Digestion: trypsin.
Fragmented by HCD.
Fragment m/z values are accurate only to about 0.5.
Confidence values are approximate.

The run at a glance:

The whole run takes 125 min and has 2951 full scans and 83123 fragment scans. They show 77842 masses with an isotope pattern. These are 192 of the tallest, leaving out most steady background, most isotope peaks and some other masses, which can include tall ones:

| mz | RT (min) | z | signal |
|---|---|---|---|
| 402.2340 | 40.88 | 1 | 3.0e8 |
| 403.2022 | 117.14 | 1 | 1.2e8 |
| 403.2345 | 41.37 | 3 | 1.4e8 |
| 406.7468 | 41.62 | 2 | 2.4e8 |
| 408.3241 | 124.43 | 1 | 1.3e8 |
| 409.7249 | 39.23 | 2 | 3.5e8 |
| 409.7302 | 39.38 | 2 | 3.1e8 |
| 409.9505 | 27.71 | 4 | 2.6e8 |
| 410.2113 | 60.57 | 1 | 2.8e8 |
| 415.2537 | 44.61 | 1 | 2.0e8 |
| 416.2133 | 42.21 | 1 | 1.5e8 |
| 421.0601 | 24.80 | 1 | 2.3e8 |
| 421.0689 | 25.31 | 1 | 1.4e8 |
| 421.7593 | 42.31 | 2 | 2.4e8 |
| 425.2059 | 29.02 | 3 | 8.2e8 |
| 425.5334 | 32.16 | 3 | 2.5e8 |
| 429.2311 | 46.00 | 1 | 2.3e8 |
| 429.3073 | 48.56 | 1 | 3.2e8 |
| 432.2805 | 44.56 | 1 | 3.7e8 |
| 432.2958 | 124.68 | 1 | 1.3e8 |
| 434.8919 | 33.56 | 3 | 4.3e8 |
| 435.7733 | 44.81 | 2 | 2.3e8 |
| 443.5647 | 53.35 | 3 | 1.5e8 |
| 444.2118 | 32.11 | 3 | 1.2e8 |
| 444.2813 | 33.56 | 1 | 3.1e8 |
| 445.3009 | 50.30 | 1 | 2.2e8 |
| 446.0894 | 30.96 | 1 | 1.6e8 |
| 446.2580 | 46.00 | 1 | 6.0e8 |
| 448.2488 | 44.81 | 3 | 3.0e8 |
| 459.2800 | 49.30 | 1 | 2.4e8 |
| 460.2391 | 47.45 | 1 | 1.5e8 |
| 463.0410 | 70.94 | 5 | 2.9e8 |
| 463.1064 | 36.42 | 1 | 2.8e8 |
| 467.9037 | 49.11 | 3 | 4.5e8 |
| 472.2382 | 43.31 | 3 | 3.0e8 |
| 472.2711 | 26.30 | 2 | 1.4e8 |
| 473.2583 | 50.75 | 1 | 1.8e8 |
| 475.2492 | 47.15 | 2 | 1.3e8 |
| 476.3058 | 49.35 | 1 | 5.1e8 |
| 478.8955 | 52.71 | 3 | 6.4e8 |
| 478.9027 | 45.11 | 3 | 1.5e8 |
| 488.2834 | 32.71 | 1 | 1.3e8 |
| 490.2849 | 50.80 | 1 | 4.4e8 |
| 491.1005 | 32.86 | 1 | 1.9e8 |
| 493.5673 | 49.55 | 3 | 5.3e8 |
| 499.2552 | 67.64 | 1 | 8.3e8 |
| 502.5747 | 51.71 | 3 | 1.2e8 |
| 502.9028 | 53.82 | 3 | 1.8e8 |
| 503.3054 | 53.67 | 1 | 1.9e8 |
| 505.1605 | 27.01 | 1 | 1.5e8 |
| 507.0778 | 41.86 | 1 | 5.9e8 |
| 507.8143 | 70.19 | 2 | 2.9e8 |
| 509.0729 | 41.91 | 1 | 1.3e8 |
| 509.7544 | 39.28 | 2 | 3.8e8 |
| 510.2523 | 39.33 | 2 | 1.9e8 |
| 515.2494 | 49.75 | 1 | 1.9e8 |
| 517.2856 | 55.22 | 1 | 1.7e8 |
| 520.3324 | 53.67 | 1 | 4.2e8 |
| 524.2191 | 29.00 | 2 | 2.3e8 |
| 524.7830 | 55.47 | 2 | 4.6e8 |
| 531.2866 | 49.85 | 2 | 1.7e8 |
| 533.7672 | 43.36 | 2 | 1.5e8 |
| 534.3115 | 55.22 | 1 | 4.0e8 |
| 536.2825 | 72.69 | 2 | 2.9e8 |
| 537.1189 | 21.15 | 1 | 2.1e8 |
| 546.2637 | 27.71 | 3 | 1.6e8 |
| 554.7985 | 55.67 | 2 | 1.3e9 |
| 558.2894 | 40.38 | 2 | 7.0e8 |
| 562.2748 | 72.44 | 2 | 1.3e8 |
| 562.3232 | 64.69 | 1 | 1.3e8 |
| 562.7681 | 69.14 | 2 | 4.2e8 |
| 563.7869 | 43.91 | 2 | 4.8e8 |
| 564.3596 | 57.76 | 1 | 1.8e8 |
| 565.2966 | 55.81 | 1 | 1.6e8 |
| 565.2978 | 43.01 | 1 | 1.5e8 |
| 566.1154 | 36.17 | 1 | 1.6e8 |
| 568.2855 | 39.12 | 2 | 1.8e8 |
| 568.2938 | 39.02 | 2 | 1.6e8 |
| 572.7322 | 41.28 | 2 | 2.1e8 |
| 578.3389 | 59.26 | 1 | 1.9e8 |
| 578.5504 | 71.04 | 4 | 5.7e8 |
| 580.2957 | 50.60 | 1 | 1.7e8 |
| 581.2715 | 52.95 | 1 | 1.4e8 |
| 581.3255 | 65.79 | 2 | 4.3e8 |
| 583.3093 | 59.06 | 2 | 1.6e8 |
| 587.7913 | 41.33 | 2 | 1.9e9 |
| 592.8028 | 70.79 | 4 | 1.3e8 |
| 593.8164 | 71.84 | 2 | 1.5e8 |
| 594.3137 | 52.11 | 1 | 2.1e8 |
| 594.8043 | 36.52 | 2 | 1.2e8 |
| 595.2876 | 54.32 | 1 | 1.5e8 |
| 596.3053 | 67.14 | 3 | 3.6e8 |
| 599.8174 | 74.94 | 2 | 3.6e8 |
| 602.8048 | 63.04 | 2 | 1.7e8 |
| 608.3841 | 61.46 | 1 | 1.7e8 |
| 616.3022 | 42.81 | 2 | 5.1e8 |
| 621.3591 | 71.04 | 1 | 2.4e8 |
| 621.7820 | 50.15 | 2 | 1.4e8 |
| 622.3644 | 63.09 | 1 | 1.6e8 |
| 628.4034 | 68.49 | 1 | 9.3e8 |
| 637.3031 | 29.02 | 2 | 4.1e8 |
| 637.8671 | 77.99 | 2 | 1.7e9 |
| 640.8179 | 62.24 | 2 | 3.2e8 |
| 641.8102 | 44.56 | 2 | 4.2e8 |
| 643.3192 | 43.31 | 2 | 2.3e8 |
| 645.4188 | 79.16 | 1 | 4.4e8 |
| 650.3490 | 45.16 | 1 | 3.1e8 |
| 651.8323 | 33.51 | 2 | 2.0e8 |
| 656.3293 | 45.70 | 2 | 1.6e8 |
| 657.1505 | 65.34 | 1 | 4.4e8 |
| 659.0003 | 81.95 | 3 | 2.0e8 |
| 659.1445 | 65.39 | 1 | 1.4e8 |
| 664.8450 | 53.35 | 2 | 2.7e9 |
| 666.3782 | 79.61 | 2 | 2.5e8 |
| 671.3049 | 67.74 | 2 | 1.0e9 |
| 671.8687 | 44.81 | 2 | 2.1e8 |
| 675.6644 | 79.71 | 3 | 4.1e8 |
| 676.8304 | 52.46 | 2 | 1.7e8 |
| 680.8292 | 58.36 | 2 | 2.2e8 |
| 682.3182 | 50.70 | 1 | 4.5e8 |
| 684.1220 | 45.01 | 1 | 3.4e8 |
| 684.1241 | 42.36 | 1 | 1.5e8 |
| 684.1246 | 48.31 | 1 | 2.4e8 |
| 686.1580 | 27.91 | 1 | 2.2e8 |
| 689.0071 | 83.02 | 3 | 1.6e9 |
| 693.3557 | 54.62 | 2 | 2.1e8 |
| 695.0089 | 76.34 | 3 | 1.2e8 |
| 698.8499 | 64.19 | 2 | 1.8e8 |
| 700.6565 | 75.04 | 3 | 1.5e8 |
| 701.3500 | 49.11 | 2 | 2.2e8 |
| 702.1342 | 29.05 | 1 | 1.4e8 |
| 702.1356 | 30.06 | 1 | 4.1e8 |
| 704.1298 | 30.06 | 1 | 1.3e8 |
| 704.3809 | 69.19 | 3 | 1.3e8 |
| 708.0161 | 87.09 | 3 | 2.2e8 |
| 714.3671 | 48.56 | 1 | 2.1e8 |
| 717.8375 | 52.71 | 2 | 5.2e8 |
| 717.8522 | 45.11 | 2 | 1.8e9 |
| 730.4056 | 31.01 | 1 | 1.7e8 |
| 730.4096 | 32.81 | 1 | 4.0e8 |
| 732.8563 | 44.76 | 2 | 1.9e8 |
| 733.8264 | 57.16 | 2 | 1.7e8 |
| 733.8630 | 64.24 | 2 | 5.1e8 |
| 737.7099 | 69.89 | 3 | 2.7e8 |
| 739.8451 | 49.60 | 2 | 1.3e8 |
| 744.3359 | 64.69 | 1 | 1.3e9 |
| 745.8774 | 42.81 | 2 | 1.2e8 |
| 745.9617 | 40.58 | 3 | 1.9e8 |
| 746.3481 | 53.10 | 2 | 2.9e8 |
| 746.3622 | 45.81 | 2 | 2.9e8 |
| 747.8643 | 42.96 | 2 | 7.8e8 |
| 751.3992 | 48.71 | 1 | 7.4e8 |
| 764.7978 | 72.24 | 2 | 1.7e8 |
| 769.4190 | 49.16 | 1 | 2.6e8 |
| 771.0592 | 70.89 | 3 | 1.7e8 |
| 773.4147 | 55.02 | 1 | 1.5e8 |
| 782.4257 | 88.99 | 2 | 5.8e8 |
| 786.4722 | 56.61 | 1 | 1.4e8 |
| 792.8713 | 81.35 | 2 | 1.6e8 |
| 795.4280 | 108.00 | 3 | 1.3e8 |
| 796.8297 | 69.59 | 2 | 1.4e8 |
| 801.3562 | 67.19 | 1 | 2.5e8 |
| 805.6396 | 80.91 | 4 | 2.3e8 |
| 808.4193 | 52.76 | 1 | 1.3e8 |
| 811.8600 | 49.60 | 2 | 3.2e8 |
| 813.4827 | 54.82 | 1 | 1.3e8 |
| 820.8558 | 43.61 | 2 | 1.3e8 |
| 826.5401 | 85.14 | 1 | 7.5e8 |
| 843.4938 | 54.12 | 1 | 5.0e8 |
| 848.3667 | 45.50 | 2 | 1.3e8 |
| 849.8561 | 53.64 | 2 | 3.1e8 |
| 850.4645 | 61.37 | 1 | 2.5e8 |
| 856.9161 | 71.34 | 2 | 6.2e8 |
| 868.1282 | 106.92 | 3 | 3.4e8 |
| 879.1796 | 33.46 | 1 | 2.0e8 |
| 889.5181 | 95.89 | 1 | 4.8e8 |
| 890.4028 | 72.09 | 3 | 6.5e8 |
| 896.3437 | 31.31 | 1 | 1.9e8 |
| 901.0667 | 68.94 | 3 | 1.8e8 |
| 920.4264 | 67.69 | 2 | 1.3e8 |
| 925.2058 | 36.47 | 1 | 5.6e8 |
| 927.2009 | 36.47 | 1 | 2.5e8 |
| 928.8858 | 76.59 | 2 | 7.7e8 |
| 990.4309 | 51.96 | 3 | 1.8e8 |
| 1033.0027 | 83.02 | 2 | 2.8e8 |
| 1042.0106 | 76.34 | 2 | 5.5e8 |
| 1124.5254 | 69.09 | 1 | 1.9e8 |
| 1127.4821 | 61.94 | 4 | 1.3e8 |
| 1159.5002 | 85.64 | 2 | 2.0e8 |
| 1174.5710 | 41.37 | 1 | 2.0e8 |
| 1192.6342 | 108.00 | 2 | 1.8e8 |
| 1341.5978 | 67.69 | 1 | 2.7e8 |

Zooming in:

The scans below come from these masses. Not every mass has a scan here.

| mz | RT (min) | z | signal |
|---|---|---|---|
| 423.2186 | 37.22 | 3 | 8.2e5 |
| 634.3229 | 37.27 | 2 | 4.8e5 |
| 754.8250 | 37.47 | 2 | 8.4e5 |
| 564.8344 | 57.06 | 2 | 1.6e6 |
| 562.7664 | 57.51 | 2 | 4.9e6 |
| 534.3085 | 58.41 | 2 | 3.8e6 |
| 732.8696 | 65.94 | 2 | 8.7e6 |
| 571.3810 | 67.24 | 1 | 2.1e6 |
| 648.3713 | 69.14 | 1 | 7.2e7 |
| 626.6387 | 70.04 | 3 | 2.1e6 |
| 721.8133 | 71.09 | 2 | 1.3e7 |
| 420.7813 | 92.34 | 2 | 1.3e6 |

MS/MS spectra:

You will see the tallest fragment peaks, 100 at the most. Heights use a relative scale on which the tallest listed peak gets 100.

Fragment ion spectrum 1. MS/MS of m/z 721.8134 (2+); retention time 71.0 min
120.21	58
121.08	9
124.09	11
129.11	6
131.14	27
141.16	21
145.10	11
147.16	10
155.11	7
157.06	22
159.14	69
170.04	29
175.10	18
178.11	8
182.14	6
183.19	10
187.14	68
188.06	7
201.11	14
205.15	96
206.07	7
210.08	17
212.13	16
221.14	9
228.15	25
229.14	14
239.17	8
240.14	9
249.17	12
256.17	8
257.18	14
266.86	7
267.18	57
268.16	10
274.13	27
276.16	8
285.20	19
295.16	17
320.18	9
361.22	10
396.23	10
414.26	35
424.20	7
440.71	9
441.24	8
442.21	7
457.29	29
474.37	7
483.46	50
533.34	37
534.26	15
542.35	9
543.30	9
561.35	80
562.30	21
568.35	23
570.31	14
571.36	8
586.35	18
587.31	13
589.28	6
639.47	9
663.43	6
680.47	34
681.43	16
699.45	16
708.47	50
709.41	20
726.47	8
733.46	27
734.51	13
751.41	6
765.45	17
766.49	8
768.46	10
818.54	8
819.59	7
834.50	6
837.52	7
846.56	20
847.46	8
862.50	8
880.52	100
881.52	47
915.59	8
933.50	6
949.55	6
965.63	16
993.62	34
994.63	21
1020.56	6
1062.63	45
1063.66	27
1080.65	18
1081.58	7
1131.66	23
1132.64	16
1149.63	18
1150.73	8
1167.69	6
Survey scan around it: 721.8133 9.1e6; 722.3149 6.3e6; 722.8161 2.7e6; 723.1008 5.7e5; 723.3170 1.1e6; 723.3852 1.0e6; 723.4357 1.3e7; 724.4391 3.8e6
Assignment: FFEHFGDLSSADA
Confidence in the match: very high
Next best: -
Fragment assignments: b7 880.52 | y2 205.15 | b4 561.35 | a2 267.18 | b5 708.47 | b7 iso1 881.52 | b9-18 1062.63 | a4 533.34 | b8 993.62 | a5 680.47 | b9-18 iso1 1063.66 | b4 iso1 562.30 | b8 iso1 994.63 | b5 iso1 709.41 | b10-18 1149.63 | b9 1080.65 | b2 295.16 | b6 765.45 | a3 396.23 | b4-18 543.30 | y3 276.16 | b6 iso1 766.49 | b7-18 862.50 | b10-18 iso1 1150.73 | b9 iso1 1081.58 | b3 424.20 | b10 1167.69

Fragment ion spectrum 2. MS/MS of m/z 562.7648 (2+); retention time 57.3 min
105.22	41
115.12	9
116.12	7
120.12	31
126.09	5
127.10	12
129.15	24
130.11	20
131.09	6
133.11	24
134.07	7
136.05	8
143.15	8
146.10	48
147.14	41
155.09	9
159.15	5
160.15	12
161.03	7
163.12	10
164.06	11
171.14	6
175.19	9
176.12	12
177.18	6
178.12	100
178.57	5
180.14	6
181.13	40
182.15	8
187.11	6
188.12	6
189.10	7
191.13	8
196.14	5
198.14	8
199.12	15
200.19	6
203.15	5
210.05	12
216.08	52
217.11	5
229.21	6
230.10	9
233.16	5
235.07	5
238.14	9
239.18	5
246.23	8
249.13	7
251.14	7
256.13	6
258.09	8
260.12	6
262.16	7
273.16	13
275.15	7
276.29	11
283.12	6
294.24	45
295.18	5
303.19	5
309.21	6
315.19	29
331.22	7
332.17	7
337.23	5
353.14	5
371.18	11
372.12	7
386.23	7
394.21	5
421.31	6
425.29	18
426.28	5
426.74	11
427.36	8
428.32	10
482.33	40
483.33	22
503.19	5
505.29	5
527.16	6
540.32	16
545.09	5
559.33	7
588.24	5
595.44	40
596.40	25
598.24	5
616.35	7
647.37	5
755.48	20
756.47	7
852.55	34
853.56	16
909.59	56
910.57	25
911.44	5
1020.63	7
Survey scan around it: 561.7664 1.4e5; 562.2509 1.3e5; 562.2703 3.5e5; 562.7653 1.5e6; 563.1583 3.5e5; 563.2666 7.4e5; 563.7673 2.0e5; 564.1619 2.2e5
Assignment: SQGPC[Carbamidomethyl]LGMFK
Confidence in the match: very high
Next best: -
Fragment assignments: y8 909.59 | b2 216.08 | y2 294.24 | y4 482.33 | y5 595.44 | y7 852.55 | F immonium 120.12 | y8 iso1 910.57 | y1-18 129.15 | y6 755.48 | y3 425.29 | y7 iso1 853.56 | b2-17 199.12 | b3 273.16 | y7^2 426.74 | y2-18 276.29 | b2-18 198.14 | y9-17 1020.63 | y6 iso1 756.47 | b3-17 256.13 | y3 iso1 426.28 | b4-17 353.14

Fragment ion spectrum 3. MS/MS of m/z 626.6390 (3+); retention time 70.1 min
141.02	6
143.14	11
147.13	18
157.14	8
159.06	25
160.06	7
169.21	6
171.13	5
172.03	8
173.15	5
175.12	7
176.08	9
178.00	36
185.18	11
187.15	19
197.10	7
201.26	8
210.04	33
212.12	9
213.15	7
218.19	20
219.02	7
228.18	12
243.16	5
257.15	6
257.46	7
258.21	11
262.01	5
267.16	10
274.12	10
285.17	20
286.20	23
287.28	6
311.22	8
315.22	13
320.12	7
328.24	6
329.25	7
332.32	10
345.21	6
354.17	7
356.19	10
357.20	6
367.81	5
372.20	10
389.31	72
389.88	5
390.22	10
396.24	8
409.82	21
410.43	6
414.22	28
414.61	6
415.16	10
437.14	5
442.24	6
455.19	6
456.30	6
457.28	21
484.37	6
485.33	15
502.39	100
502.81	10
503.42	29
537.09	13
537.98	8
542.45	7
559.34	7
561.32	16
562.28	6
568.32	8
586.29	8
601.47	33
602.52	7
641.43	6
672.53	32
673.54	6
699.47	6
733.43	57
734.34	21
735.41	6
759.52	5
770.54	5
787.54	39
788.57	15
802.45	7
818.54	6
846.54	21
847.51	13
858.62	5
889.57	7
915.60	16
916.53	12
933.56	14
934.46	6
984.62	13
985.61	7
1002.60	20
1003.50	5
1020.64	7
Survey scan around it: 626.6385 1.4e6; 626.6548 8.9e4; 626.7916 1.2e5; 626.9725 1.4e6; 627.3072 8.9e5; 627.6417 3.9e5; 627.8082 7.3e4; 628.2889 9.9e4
Assignment: FEHFGDLSSADAVLGNAK
Confidence in the match: very high
Next best: -
Fragment assignments: y5 502.39 | y4 389.31 | y8 787.54 | y6 601.47 | y7 672.53 | b3 414.22 | b7 846.54 | y2 218.19 | y1 147.13 | b4 561.32 | y5-17 485.33 | y8 iso1 788.57 | b8 933.56 | b7 iso1 847.51 | y3-17 315.22 | y3 332.32 | b3-18 396.24 | y6 iso1 602.52 | b9 1020.64 | b4 iso1 562.28 | y5-18 484.37 | y7 iso1 673.54 | b8 iso1 934.46 | y9 858.62 | y8-17 770.54

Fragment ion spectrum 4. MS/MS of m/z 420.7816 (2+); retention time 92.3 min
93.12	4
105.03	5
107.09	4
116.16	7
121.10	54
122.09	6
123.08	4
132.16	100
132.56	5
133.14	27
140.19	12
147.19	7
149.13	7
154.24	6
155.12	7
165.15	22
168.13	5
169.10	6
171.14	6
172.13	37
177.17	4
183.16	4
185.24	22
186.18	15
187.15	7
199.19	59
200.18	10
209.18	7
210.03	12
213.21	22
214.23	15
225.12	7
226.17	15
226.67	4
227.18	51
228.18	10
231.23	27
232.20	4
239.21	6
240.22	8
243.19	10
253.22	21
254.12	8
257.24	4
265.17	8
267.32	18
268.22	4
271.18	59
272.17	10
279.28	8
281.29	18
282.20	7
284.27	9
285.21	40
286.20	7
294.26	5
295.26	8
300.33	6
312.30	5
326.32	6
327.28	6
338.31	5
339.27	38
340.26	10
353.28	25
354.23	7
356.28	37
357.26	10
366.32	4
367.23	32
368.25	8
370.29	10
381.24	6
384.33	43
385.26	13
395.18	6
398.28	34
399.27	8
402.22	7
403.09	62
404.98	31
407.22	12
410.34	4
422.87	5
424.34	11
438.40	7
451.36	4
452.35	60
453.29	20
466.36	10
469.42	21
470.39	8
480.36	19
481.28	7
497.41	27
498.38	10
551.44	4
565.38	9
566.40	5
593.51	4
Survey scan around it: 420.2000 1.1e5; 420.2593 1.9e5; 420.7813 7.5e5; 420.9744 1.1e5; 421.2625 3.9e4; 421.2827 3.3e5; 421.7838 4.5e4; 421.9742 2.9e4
Assignment: LLGNVLVI
Confidence in the match: low
Next best: LLGNVIVI (low)
I/L variants: identical fragment masses.
Fragment assignments, taking the likeliest candidate: y1 132.16 | a2 199.19 | b2 227.18 | b4 398.28 | y2 231.23 | b5 497.41 | y2-18 213.21 | b5-17 480.36 | b5 iso1 498.38 | b3 284.27 | b4 iso1 399.27 | b2-18 209.18 | b5-17 iso1 481.28 | b4-17 381.24 | y3-18 326.32 | b6-17 593.51

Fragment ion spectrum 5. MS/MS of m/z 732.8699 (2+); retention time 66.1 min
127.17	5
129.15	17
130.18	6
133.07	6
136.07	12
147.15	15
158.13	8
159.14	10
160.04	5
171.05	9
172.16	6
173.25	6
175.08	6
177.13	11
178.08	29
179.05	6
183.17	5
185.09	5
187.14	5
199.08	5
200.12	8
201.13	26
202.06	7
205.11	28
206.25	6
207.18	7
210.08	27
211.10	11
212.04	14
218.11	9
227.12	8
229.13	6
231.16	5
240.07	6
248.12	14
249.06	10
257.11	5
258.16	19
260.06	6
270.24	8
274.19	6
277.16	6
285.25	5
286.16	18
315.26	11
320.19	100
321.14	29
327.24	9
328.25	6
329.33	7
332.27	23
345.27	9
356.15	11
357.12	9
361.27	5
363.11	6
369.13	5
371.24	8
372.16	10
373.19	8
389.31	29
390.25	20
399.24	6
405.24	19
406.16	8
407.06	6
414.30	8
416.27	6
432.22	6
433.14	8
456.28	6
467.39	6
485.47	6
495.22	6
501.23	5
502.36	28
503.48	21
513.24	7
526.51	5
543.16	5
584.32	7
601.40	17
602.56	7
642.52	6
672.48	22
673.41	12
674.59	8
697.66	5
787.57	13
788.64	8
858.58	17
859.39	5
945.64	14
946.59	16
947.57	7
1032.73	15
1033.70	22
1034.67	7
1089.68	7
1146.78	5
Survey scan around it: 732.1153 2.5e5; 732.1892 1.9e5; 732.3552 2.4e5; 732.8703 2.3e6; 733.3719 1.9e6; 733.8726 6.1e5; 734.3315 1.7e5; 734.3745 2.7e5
Relative to scan 3, the neutral mass is about 413.17 Da lighter. The peaks in common include scan 3's y2, y3, y4, y5, y6, y7, y8 and y9.
Assignment: FGDLSSADAVLGNAK
Confidence in the match: very high
Next best: -
Fragment assignments: b3 320.19 | y4 389.31 | y5 502.36 | b2 205.11 | y3 332.27 | y7 672.48 | a4 405.24 | y6 601.40 | y9 858.58 | y1-18 129.15 | y11 1032.73 | y1 147.15 | y10 945.64 | y8 787.57 | y7 iso1 673.41 | y3-17 315.26 | a2 177.13 | y2 218.11 | y4-18 371.24 | y8 iso1 788.64 | y6 iso1 602.56 | b2-18 187.14 | y9 iso1 859.39

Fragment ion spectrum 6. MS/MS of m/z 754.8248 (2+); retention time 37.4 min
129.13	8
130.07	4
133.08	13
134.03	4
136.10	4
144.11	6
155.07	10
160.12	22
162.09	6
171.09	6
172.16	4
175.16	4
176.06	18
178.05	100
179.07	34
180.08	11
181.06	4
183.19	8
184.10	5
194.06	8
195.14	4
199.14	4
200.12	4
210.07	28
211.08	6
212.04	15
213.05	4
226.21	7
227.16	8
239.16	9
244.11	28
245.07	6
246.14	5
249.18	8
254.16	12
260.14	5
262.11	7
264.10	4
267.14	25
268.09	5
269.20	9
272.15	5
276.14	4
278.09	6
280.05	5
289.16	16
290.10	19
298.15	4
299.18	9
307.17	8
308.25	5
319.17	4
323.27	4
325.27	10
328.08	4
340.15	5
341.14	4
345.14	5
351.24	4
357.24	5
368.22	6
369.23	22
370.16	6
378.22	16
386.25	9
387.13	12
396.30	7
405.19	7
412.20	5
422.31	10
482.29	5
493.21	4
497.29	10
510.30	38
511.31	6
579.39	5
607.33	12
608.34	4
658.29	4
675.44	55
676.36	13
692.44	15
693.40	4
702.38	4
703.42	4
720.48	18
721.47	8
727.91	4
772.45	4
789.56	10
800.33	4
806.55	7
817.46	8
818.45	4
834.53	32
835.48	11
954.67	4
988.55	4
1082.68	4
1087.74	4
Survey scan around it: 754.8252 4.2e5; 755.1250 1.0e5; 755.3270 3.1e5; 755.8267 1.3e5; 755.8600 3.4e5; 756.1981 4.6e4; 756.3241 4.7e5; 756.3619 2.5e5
Assignment: HEENPINPGVDQC[Carbamidomethyl]
Confidence in the match: very high
Next best: -
Fragment assignments: y6 675.44 | b4 510.30 | b7 834.53 | b2 267.14 | y2-17 290.10 | b6 720.48 | y2-18 289.16 | b3-18 378.22 | a6 692.44 | y6 iso1 676.36 | b5 607.33 | b7 iso1 835.48 | y7 789.56 | y3 422.31 | a2 239.16 | b7-17 817.46 | b2-18 249.18 | y2 307.17 | b6 iso1 721.47 | b3 396.30 | y3-17 405.19 | b4 iso1 511.31 | a3 368.22 | a4 482.29 | a5 579.39 | b9 988.55 | b6-17 703.42 | b10 1087.74 | b6-18 702.38 | b4-17 493.21 | b7-17 iso1 818.45 | b5 iso1 608.34 | y7-17 772.45

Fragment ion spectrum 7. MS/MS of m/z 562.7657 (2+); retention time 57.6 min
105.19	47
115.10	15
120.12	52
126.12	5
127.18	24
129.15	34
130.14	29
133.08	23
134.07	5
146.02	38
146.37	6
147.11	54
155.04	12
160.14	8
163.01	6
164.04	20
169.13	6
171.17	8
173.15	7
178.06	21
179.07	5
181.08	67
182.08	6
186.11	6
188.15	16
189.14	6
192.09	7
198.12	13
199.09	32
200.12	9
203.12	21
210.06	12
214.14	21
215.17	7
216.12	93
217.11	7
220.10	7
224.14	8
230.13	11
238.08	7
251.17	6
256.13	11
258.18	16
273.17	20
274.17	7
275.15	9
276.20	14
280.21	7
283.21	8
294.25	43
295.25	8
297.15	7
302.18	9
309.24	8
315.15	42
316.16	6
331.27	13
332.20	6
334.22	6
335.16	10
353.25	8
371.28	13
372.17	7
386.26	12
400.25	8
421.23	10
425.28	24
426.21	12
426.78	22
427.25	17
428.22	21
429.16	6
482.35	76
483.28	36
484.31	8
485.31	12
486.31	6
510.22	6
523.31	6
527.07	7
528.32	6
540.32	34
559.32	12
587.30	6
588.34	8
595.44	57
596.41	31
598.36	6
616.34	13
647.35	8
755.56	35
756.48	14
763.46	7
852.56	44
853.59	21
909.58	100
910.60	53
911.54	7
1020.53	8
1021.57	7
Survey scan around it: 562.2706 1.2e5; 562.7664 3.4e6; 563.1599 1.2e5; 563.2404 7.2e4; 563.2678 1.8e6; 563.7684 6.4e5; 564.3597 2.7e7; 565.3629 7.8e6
Same precursor as scan 2 and at about the same time. Recurring here: scan 2's y2, y3, y4, y5, y6, y7, y7^2 and y8.
Assignment: SQGPC[Carbamidomethyl]LGMFK
Confidence in the match: very high
Next best: -
Fragment assignments: y8 909.58 | b2 216.12 | y4 482.35 | y5 595.44 | y1 147.11 | y8 iso1 910.60 | F immonium 120.12 | y7 852.56 | y2 294.25 | y6 755.56 | y1-18 129.15 | b2-17 199.09 | y3 425.28 | y7^2 426.78 | y7 iso1 853.59 | b3 273.17 | a2 188.15 | y2-18 276.20 | y6 iso1 756.48 | b2-18 198.12 | b3-17 256.13 | b4-17 353.25 | y9-17 1020.53

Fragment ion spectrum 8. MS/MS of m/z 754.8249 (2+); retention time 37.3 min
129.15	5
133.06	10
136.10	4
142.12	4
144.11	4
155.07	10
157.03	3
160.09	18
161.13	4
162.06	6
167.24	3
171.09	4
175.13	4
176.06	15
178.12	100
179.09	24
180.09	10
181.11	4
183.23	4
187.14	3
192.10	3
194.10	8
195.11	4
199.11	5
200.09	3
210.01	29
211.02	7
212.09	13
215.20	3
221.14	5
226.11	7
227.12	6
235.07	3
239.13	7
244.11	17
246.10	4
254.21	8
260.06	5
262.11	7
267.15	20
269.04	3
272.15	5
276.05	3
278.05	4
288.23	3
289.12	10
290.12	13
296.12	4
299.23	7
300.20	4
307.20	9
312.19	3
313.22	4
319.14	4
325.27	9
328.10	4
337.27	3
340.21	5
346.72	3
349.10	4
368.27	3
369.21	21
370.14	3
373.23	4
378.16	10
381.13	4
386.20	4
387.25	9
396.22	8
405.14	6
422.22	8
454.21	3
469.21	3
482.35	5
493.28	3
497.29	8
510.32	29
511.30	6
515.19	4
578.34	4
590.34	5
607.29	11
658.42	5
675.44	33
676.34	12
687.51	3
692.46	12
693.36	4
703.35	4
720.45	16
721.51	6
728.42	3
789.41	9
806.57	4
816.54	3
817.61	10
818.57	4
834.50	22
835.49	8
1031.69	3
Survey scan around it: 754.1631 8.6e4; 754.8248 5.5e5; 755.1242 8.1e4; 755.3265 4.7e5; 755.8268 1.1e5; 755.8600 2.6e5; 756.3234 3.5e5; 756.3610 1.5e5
The same precursor as scan 6 and at about the same time. The peaks in common include scan 6's b4, b5, b6, b7, y2, y3, y6 and y7.
Assignment: HEENPINPGVDQC[Carbamidomethyl]
Confidence in the match: very high
Next best: -
Fragment assignments: y6 675.44 | b4 510.32 | y1 179.09 | b7 834.50 | b2 267.15 | b6 720.45 | y2-17 290.12 | y6 iso1 676.34 | a6 692.46 | b5 607.29 | y2-18 289.12 | b3-18 378.16 | y2 307.20 | y7 789.41 | y3 422.22 | b7 iso1 835.49 | b3 396.22 | a2 239.13 | b6 iso1 721.51 | b4 iso1 511.30 | b5-17 590.34 | a4 482.35 | y5 578.34 | b6-17 703.35 | a3 368.27 | b7-18 816.54 | b4-17 493.28

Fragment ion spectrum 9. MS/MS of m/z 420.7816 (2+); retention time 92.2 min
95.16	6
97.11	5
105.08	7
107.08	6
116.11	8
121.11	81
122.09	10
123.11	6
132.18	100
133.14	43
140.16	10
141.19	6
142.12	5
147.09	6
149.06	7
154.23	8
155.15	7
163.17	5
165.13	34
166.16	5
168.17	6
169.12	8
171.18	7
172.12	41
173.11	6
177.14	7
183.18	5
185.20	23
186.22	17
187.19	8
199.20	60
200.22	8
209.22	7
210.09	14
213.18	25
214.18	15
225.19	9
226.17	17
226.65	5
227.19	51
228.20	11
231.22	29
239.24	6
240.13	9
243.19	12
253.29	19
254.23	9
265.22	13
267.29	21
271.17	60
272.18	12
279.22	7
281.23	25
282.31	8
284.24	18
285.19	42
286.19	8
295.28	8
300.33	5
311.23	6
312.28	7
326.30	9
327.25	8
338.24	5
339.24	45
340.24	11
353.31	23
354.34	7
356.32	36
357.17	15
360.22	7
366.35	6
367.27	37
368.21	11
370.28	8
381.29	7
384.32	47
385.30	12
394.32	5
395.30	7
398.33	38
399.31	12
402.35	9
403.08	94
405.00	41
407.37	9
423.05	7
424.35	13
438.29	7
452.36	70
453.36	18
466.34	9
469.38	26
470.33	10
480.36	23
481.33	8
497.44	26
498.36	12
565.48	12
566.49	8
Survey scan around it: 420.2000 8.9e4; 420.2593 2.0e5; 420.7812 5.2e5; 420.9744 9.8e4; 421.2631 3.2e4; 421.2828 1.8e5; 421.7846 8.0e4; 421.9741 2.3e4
Assignment: LLGNVLVI
Confidence in the match: low
Next best: LLGNVIVI (low)
I/L variants: identical fragment masses.
Fragment assignments, taking the likeliest candidate: y1 132.18 | a2 199.20 | b2 227.19 | b4 398.33 | y2 231.22 | b5 497.44 | y2-18 213.18 | b5-17 480.36 | b3 284.24 | b4 iso1 399.31 | b5 iso1 498.36 | y3-18 326.30 | b5-17 iso1 481.33 | b2-18 209.22 | b4-17 381.29

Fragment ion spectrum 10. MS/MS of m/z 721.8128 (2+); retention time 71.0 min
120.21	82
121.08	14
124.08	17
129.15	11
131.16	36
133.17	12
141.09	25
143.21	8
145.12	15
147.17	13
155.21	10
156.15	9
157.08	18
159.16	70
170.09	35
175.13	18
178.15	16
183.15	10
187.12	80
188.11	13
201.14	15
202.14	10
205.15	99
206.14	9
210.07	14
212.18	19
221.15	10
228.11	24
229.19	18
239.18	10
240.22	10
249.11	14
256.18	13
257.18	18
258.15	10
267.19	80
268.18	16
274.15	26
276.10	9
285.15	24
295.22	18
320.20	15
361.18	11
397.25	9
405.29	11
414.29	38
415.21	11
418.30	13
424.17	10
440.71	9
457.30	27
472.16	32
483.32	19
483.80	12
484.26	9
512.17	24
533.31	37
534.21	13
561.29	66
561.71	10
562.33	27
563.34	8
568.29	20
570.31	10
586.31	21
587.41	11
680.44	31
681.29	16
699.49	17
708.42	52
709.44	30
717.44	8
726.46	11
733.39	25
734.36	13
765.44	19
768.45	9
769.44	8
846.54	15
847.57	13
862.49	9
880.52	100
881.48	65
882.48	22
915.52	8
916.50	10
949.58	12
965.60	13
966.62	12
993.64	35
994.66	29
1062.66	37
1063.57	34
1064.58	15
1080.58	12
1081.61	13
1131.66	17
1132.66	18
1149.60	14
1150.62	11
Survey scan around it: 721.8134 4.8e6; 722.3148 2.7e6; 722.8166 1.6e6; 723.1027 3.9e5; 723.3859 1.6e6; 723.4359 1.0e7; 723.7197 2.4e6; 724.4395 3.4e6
Same precursor as scan 1 and at about the same time. The peaks in common include that scan's b4, b5, b6, b7, b8, b9, y2 and y3.
Assignment: FFEHFGDLSSADA
Confidence in the match: very high
Next best: -
Fragment assignments: b7 880.52 | y2 205.15 | y2-18 187.12 | a2 267.19 | b4 561.29 | b7 iso1 881.48 | b5 708.42 | a4 533.31 | b8 993.64 | a5 680.44 | b5 iso1 709.44 | y9 882.48 | b6 765.44 | b2 295.22 | b10-18 1149.60 | b9 1080.58 | b10-18 iso1 1150.62 | b3 424.17 | y3 276.10 | y6 563.34 | y8-18 717.44

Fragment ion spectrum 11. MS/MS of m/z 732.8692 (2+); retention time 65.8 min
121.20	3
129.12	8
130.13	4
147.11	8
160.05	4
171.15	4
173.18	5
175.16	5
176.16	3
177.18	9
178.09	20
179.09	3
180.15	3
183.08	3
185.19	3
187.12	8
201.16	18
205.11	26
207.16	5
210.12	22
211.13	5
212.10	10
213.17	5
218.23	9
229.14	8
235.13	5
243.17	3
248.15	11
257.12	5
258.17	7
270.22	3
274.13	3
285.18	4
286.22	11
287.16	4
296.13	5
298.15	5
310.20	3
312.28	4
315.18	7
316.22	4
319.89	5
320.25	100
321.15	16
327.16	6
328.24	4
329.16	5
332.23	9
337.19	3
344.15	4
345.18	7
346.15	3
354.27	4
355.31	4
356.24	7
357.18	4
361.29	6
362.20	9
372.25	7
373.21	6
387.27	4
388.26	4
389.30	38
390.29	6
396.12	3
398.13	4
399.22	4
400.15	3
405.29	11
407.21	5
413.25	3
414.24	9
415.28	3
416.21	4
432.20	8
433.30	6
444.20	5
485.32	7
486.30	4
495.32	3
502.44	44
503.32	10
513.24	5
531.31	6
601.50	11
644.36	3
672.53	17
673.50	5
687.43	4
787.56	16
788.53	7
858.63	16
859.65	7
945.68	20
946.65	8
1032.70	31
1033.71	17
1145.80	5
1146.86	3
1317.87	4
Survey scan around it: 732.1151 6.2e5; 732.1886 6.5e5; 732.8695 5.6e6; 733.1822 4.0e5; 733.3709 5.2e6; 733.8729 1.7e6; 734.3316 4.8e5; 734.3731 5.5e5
Same precursor as scan 5 and at about the same time. The peaks in common include that scan's y4, y5, y6, y7, y8, y9, y10 and y11.
Assignment: FGDLSSADAVLGNAK
Confidence in the match: very high
Next best: -
Fragment assignments: b3 320.25 | y5 502.44 | y4 389.30 | y11 1032.70 | b2 205.11 | y10 945.68 | y2-17 201.16 | y7 672.53 | y11 iso1 1033.71 | y8 787.56 | y9 858.63 | y6 601.50 | a4 405.29 | y5 iso1 503.32 | y3 332.23 | y2 218.23 | a2 177.18 | b2-18 187.12 | y10 iso1 946.65 | y9 iso1 859.65 | y8 iso1 788.53 | y4 iso1 390.29 | y12 1145.80 | y7 iso1 673.50 | y14 1317.87 | y12 iso1 1146.86

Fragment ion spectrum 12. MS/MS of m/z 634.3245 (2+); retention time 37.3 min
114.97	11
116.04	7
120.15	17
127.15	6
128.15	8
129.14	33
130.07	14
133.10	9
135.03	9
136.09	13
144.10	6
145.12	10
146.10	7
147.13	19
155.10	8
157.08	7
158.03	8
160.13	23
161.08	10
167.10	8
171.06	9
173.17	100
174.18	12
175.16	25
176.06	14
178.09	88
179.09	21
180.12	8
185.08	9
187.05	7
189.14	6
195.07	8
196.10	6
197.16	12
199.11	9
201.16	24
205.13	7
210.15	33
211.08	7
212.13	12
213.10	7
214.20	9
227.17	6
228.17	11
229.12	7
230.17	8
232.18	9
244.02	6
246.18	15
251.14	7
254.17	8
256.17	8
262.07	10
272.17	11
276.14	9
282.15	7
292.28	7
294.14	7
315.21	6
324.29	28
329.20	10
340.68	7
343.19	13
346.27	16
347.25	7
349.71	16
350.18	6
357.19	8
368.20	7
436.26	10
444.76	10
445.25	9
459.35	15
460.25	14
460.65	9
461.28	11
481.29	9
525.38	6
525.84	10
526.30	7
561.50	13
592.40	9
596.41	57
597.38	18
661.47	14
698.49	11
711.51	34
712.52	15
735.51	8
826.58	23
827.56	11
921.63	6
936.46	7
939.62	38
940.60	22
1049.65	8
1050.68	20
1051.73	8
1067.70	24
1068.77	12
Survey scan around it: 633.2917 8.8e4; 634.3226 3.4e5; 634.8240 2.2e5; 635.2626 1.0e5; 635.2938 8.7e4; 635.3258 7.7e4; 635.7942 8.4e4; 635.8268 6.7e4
Assignment: TVQLDDHLNGR
Confidence in the match: very high
Next best: -
Fragment assignments: a2 173.17 | y5 596.41 | y8 939.62 | y6 711.51 | y1 175.16 | b2 201.16 | y9 1067.70 | y7 826.58 | y8 iso1 940.60 | y5 iso1 597.38 | y3 346.27 | y4 459.35 | y6 iso1 712.52 | y9 iso1 1068.77 | y7 iso1 827.56 | b3 or y3-17 329.20 | y2 232.18 | y2-18 214.20 | y8-18 921.63

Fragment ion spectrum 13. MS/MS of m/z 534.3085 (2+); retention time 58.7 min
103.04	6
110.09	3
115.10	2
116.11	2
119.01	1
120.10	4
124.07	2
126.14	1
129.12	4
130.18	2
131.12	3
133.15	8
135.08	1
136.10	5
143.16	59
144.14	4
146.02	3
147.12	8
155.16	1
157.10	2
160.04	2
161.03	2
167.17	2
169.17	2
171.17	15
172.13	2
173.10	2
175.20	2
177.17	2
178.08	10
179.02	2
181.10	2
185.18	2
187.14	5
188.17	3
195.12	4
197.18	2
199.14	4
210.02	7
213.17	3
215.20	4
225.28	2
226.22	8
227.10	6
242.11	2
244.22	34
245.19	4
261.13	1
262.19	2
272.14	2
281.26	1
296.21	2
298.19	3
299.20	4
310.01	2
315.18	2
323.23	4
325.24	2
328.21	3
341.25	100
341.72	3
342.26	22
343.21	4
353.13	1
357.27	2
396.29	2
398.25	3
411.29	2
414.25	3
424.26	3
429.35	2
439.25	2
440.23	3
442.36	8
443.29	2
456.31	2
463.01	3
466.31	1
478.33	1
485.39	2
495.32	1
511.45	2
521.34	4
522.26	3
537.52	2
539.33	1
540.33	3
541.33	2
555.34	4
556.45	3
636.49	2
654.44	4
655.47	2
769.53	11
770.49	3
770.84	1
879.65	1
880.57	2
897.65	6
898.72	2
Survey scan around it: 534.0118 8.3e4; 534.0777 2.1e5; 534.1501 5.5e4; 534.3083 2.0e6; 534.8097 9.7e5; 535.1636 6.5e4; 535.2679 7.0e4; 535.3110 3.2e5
Assignment: GLQDVLTPPK
Confidence in the match: very high
Next best: -
Fragment assignments: y3 341.25 | a2 143.16 | y2 244.22 | b2 171.17 | y7 769.53 | y2-18 226.22 | y4 442.36 | y1 147.12 | y5 555.34 | y3-18 323.23 | b3 299.20 | y6 654.44 | y1-18 129.12 | b4 414.25 | y4-18 424.26 | y7 iso1 770.49 | y8-17 880.57 | y4 iso1 443.29 | y6 iso1 655.47

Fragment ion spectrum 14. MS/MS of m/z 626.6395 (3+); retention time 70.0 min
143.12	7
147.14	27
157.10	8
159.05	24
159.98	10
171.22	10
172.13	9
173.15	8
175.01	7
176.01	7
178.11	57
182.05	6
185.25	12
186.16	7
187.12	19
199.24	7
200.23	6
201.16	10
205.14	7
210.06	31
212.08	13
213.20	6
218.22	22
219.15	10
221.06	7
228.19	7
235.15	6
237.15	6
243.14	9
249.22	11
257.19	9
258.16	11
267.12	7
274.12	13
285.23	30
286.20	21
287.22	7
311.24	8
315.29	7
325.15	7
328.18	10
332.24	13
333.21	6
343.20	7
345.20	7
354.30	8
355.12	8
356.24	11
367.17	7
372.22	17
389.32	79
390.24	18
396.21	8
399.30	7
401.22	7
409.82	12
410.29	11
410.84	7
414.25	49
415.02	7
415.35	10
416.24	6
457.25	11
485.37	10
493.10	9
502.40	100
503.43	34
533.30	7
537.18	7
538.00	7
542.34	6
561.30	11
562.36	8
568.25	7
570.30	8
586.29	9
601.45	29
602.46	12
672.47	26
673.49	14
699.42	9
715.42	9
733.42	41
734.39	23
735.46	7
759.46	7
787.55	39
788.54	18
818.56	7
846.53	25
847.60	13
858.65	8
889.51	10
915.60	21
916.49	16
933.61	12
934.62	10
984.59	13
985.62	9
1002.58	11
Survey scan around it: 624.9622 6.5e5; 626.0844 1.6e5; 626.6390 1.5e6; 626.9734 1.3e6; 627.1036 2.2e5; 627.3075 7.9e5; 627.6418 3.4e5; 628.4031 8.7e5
Same precursor as scan 3 and at about the same time. The peaks in common include that scan's y2, y3, y4, y5, y6, y7, y8 and y9.
Assignment: FEHFGDLSSADAVLGNAK
Confidence in the match: very high
Next best: -
Fragment assignments: y5 502.40 | y4 389.32 | b3 414.25 | b6 733.42 | y8 787.55 | y5 iso1 503.43 | y6 601.45 | y1 147.14 | y7 672.47 | b7 846.53 | b6 iso1 734.39 | y2 218.22 | y4 iso1 390.24 | y8 iso1 788.54 | y7 iso1 673.49 | b7 iso1 847.60 | y3 332.24 | b8 933.61 | y6 iso1 602.46 | b4 561.30 | a2 249.22 | y5-17 485.37 | y2-17 201.16 | b6-18 715.42 | b3-18 396.21 | y9 858.65 | a4 533.30 | y3-17 315.29

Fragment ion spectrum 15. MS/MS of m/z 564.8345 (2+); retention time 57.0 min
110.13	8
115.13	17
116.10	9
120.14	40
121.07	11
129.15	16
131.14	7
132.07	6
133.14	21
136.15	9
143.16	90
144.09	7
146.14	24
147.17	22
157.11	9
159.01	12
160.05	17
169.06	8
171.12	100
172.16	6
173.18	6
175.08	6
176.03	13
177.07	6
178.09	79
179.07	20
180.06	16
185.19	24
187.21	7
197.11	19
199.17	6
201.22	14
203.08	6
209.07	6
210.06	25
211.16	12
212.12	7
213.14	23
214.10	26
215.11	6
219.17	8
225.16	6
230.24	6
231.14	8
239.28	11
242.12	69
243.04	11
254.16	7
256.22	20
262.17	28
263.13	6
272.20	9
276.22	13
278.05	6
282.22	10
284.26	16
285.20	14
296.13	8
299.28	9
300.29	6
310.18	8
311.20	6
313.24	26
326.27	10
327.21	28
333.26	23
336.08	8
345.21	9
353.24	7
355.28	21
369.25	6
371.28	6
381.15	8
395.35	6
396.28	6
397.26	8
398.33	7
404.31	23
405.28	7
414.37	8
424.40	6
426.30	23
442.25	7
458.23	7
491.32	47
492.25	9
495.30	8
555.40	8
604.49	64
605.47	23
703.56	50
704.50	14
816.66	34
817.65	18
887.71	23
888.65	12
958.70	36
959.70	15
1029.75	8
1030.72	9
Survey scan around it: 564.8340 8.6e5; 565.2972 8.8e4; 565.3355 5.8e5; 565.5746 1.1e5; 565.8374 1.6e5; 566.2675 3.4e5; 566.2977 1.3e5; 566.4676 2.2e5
Assignment: [Carbamidomethyl]-LAALEKAEVK
Confidence in the match: high
Next best: -
Fragment assignments: b1 171.12 | a1 143.16 | b2 242.12 | y6 703.56 | y9 958.70 | y7 816.66 | a2 214.10 | b3 313.24 | b4 426.30 | y8 887.71 | y7 iso1 817.65 | y1-18 129.15 | y9 iso1 959.70 | y6 iso1 704.50 | y8 iso1 888.65 | b5 555.40

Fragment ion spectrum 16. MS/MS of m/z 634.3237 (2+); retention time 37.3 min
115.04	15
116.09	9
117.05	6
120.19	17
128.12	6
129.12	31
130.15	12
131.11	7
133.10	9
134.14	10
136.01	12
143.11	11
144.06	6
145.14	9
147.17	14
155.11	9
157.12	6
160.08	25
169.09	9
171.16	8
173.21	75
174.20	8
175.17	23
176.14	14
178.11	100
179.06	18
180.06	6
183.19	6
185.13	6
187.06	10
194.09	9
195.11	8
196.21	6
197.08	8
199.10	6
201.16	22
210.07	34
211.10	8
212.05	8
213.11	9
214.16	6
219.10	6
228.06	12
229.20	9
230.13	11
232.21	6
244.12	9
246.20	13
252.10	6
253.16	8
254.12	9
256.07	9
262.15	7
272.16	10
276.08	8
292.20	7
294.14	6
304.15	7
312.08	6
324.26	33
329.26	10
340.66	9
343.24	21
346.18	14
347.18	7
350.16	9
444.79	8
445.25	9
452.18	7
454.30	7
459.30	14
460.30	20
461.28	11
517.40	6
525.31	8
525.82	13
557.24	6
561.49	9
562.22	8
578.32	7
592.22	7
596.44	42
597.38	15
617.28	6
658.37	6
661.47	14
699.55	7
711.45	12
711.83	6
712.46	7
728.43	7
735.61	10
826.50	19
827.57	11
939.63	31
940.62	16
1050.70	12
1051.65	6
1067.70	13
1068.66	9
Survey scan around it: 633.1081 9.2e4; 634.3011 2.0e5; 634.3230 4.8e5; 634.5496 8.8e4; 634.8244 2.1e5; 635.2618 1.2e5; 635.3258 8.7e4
The same precursor as scan 12 and at about the same time. Shared peaks include scan 12's y2, y3, y4, y5, y6, y7, y8 and y9.
Assignment: TVQLDDHLNGR
Confidence in the match: very high
Next best: -
Fragment assignments: a2 173.21 | y5 596.44 | y8 939.63 | y1 175.17 | b2 201.16 | y7 826.50 | y8 iso1 940.62 | y5 iso1 597.38 | y4 459.30 | y3 346.18 | y9 1067.70 | y6 711.45 | y7 iso1 827.57 | b3 329.26 | y9 iso1 1068.66 | y2 232.21 | y1-18 157.12 | b2-18 183.19 | b5 557.24

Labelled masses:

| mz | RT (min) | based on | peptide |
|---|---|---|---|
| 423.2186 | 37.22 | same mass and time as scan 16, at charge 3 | TVQLDDHLNGR |
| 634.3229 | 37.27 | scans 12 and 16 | TVQLDDHLNGR |
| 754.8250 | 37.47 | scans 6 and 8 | HEENPINPGVDQC[Carbamidomethyl] |
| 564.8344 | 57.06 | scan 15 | [Carbamidomethyl]-LAALEKAEVK |
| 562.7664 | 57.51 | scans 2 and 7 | SQGPC[Carbamidomethyl]LGMFK |
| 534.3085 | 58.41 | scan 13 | GLQDVLTPPK |
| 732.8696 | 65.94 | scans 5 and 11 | FGDLSSADAVLGNAK |
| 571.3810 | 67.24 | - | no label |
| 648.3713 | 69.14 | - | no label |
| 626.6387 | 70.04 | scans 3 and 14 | FEHFGDLSSADAVLGNAK |
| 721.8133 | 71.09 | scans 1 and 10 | FFEHFGDLSSADA |
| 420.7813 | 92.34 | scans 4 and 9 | LLGNVLVI (I or L uncertain) |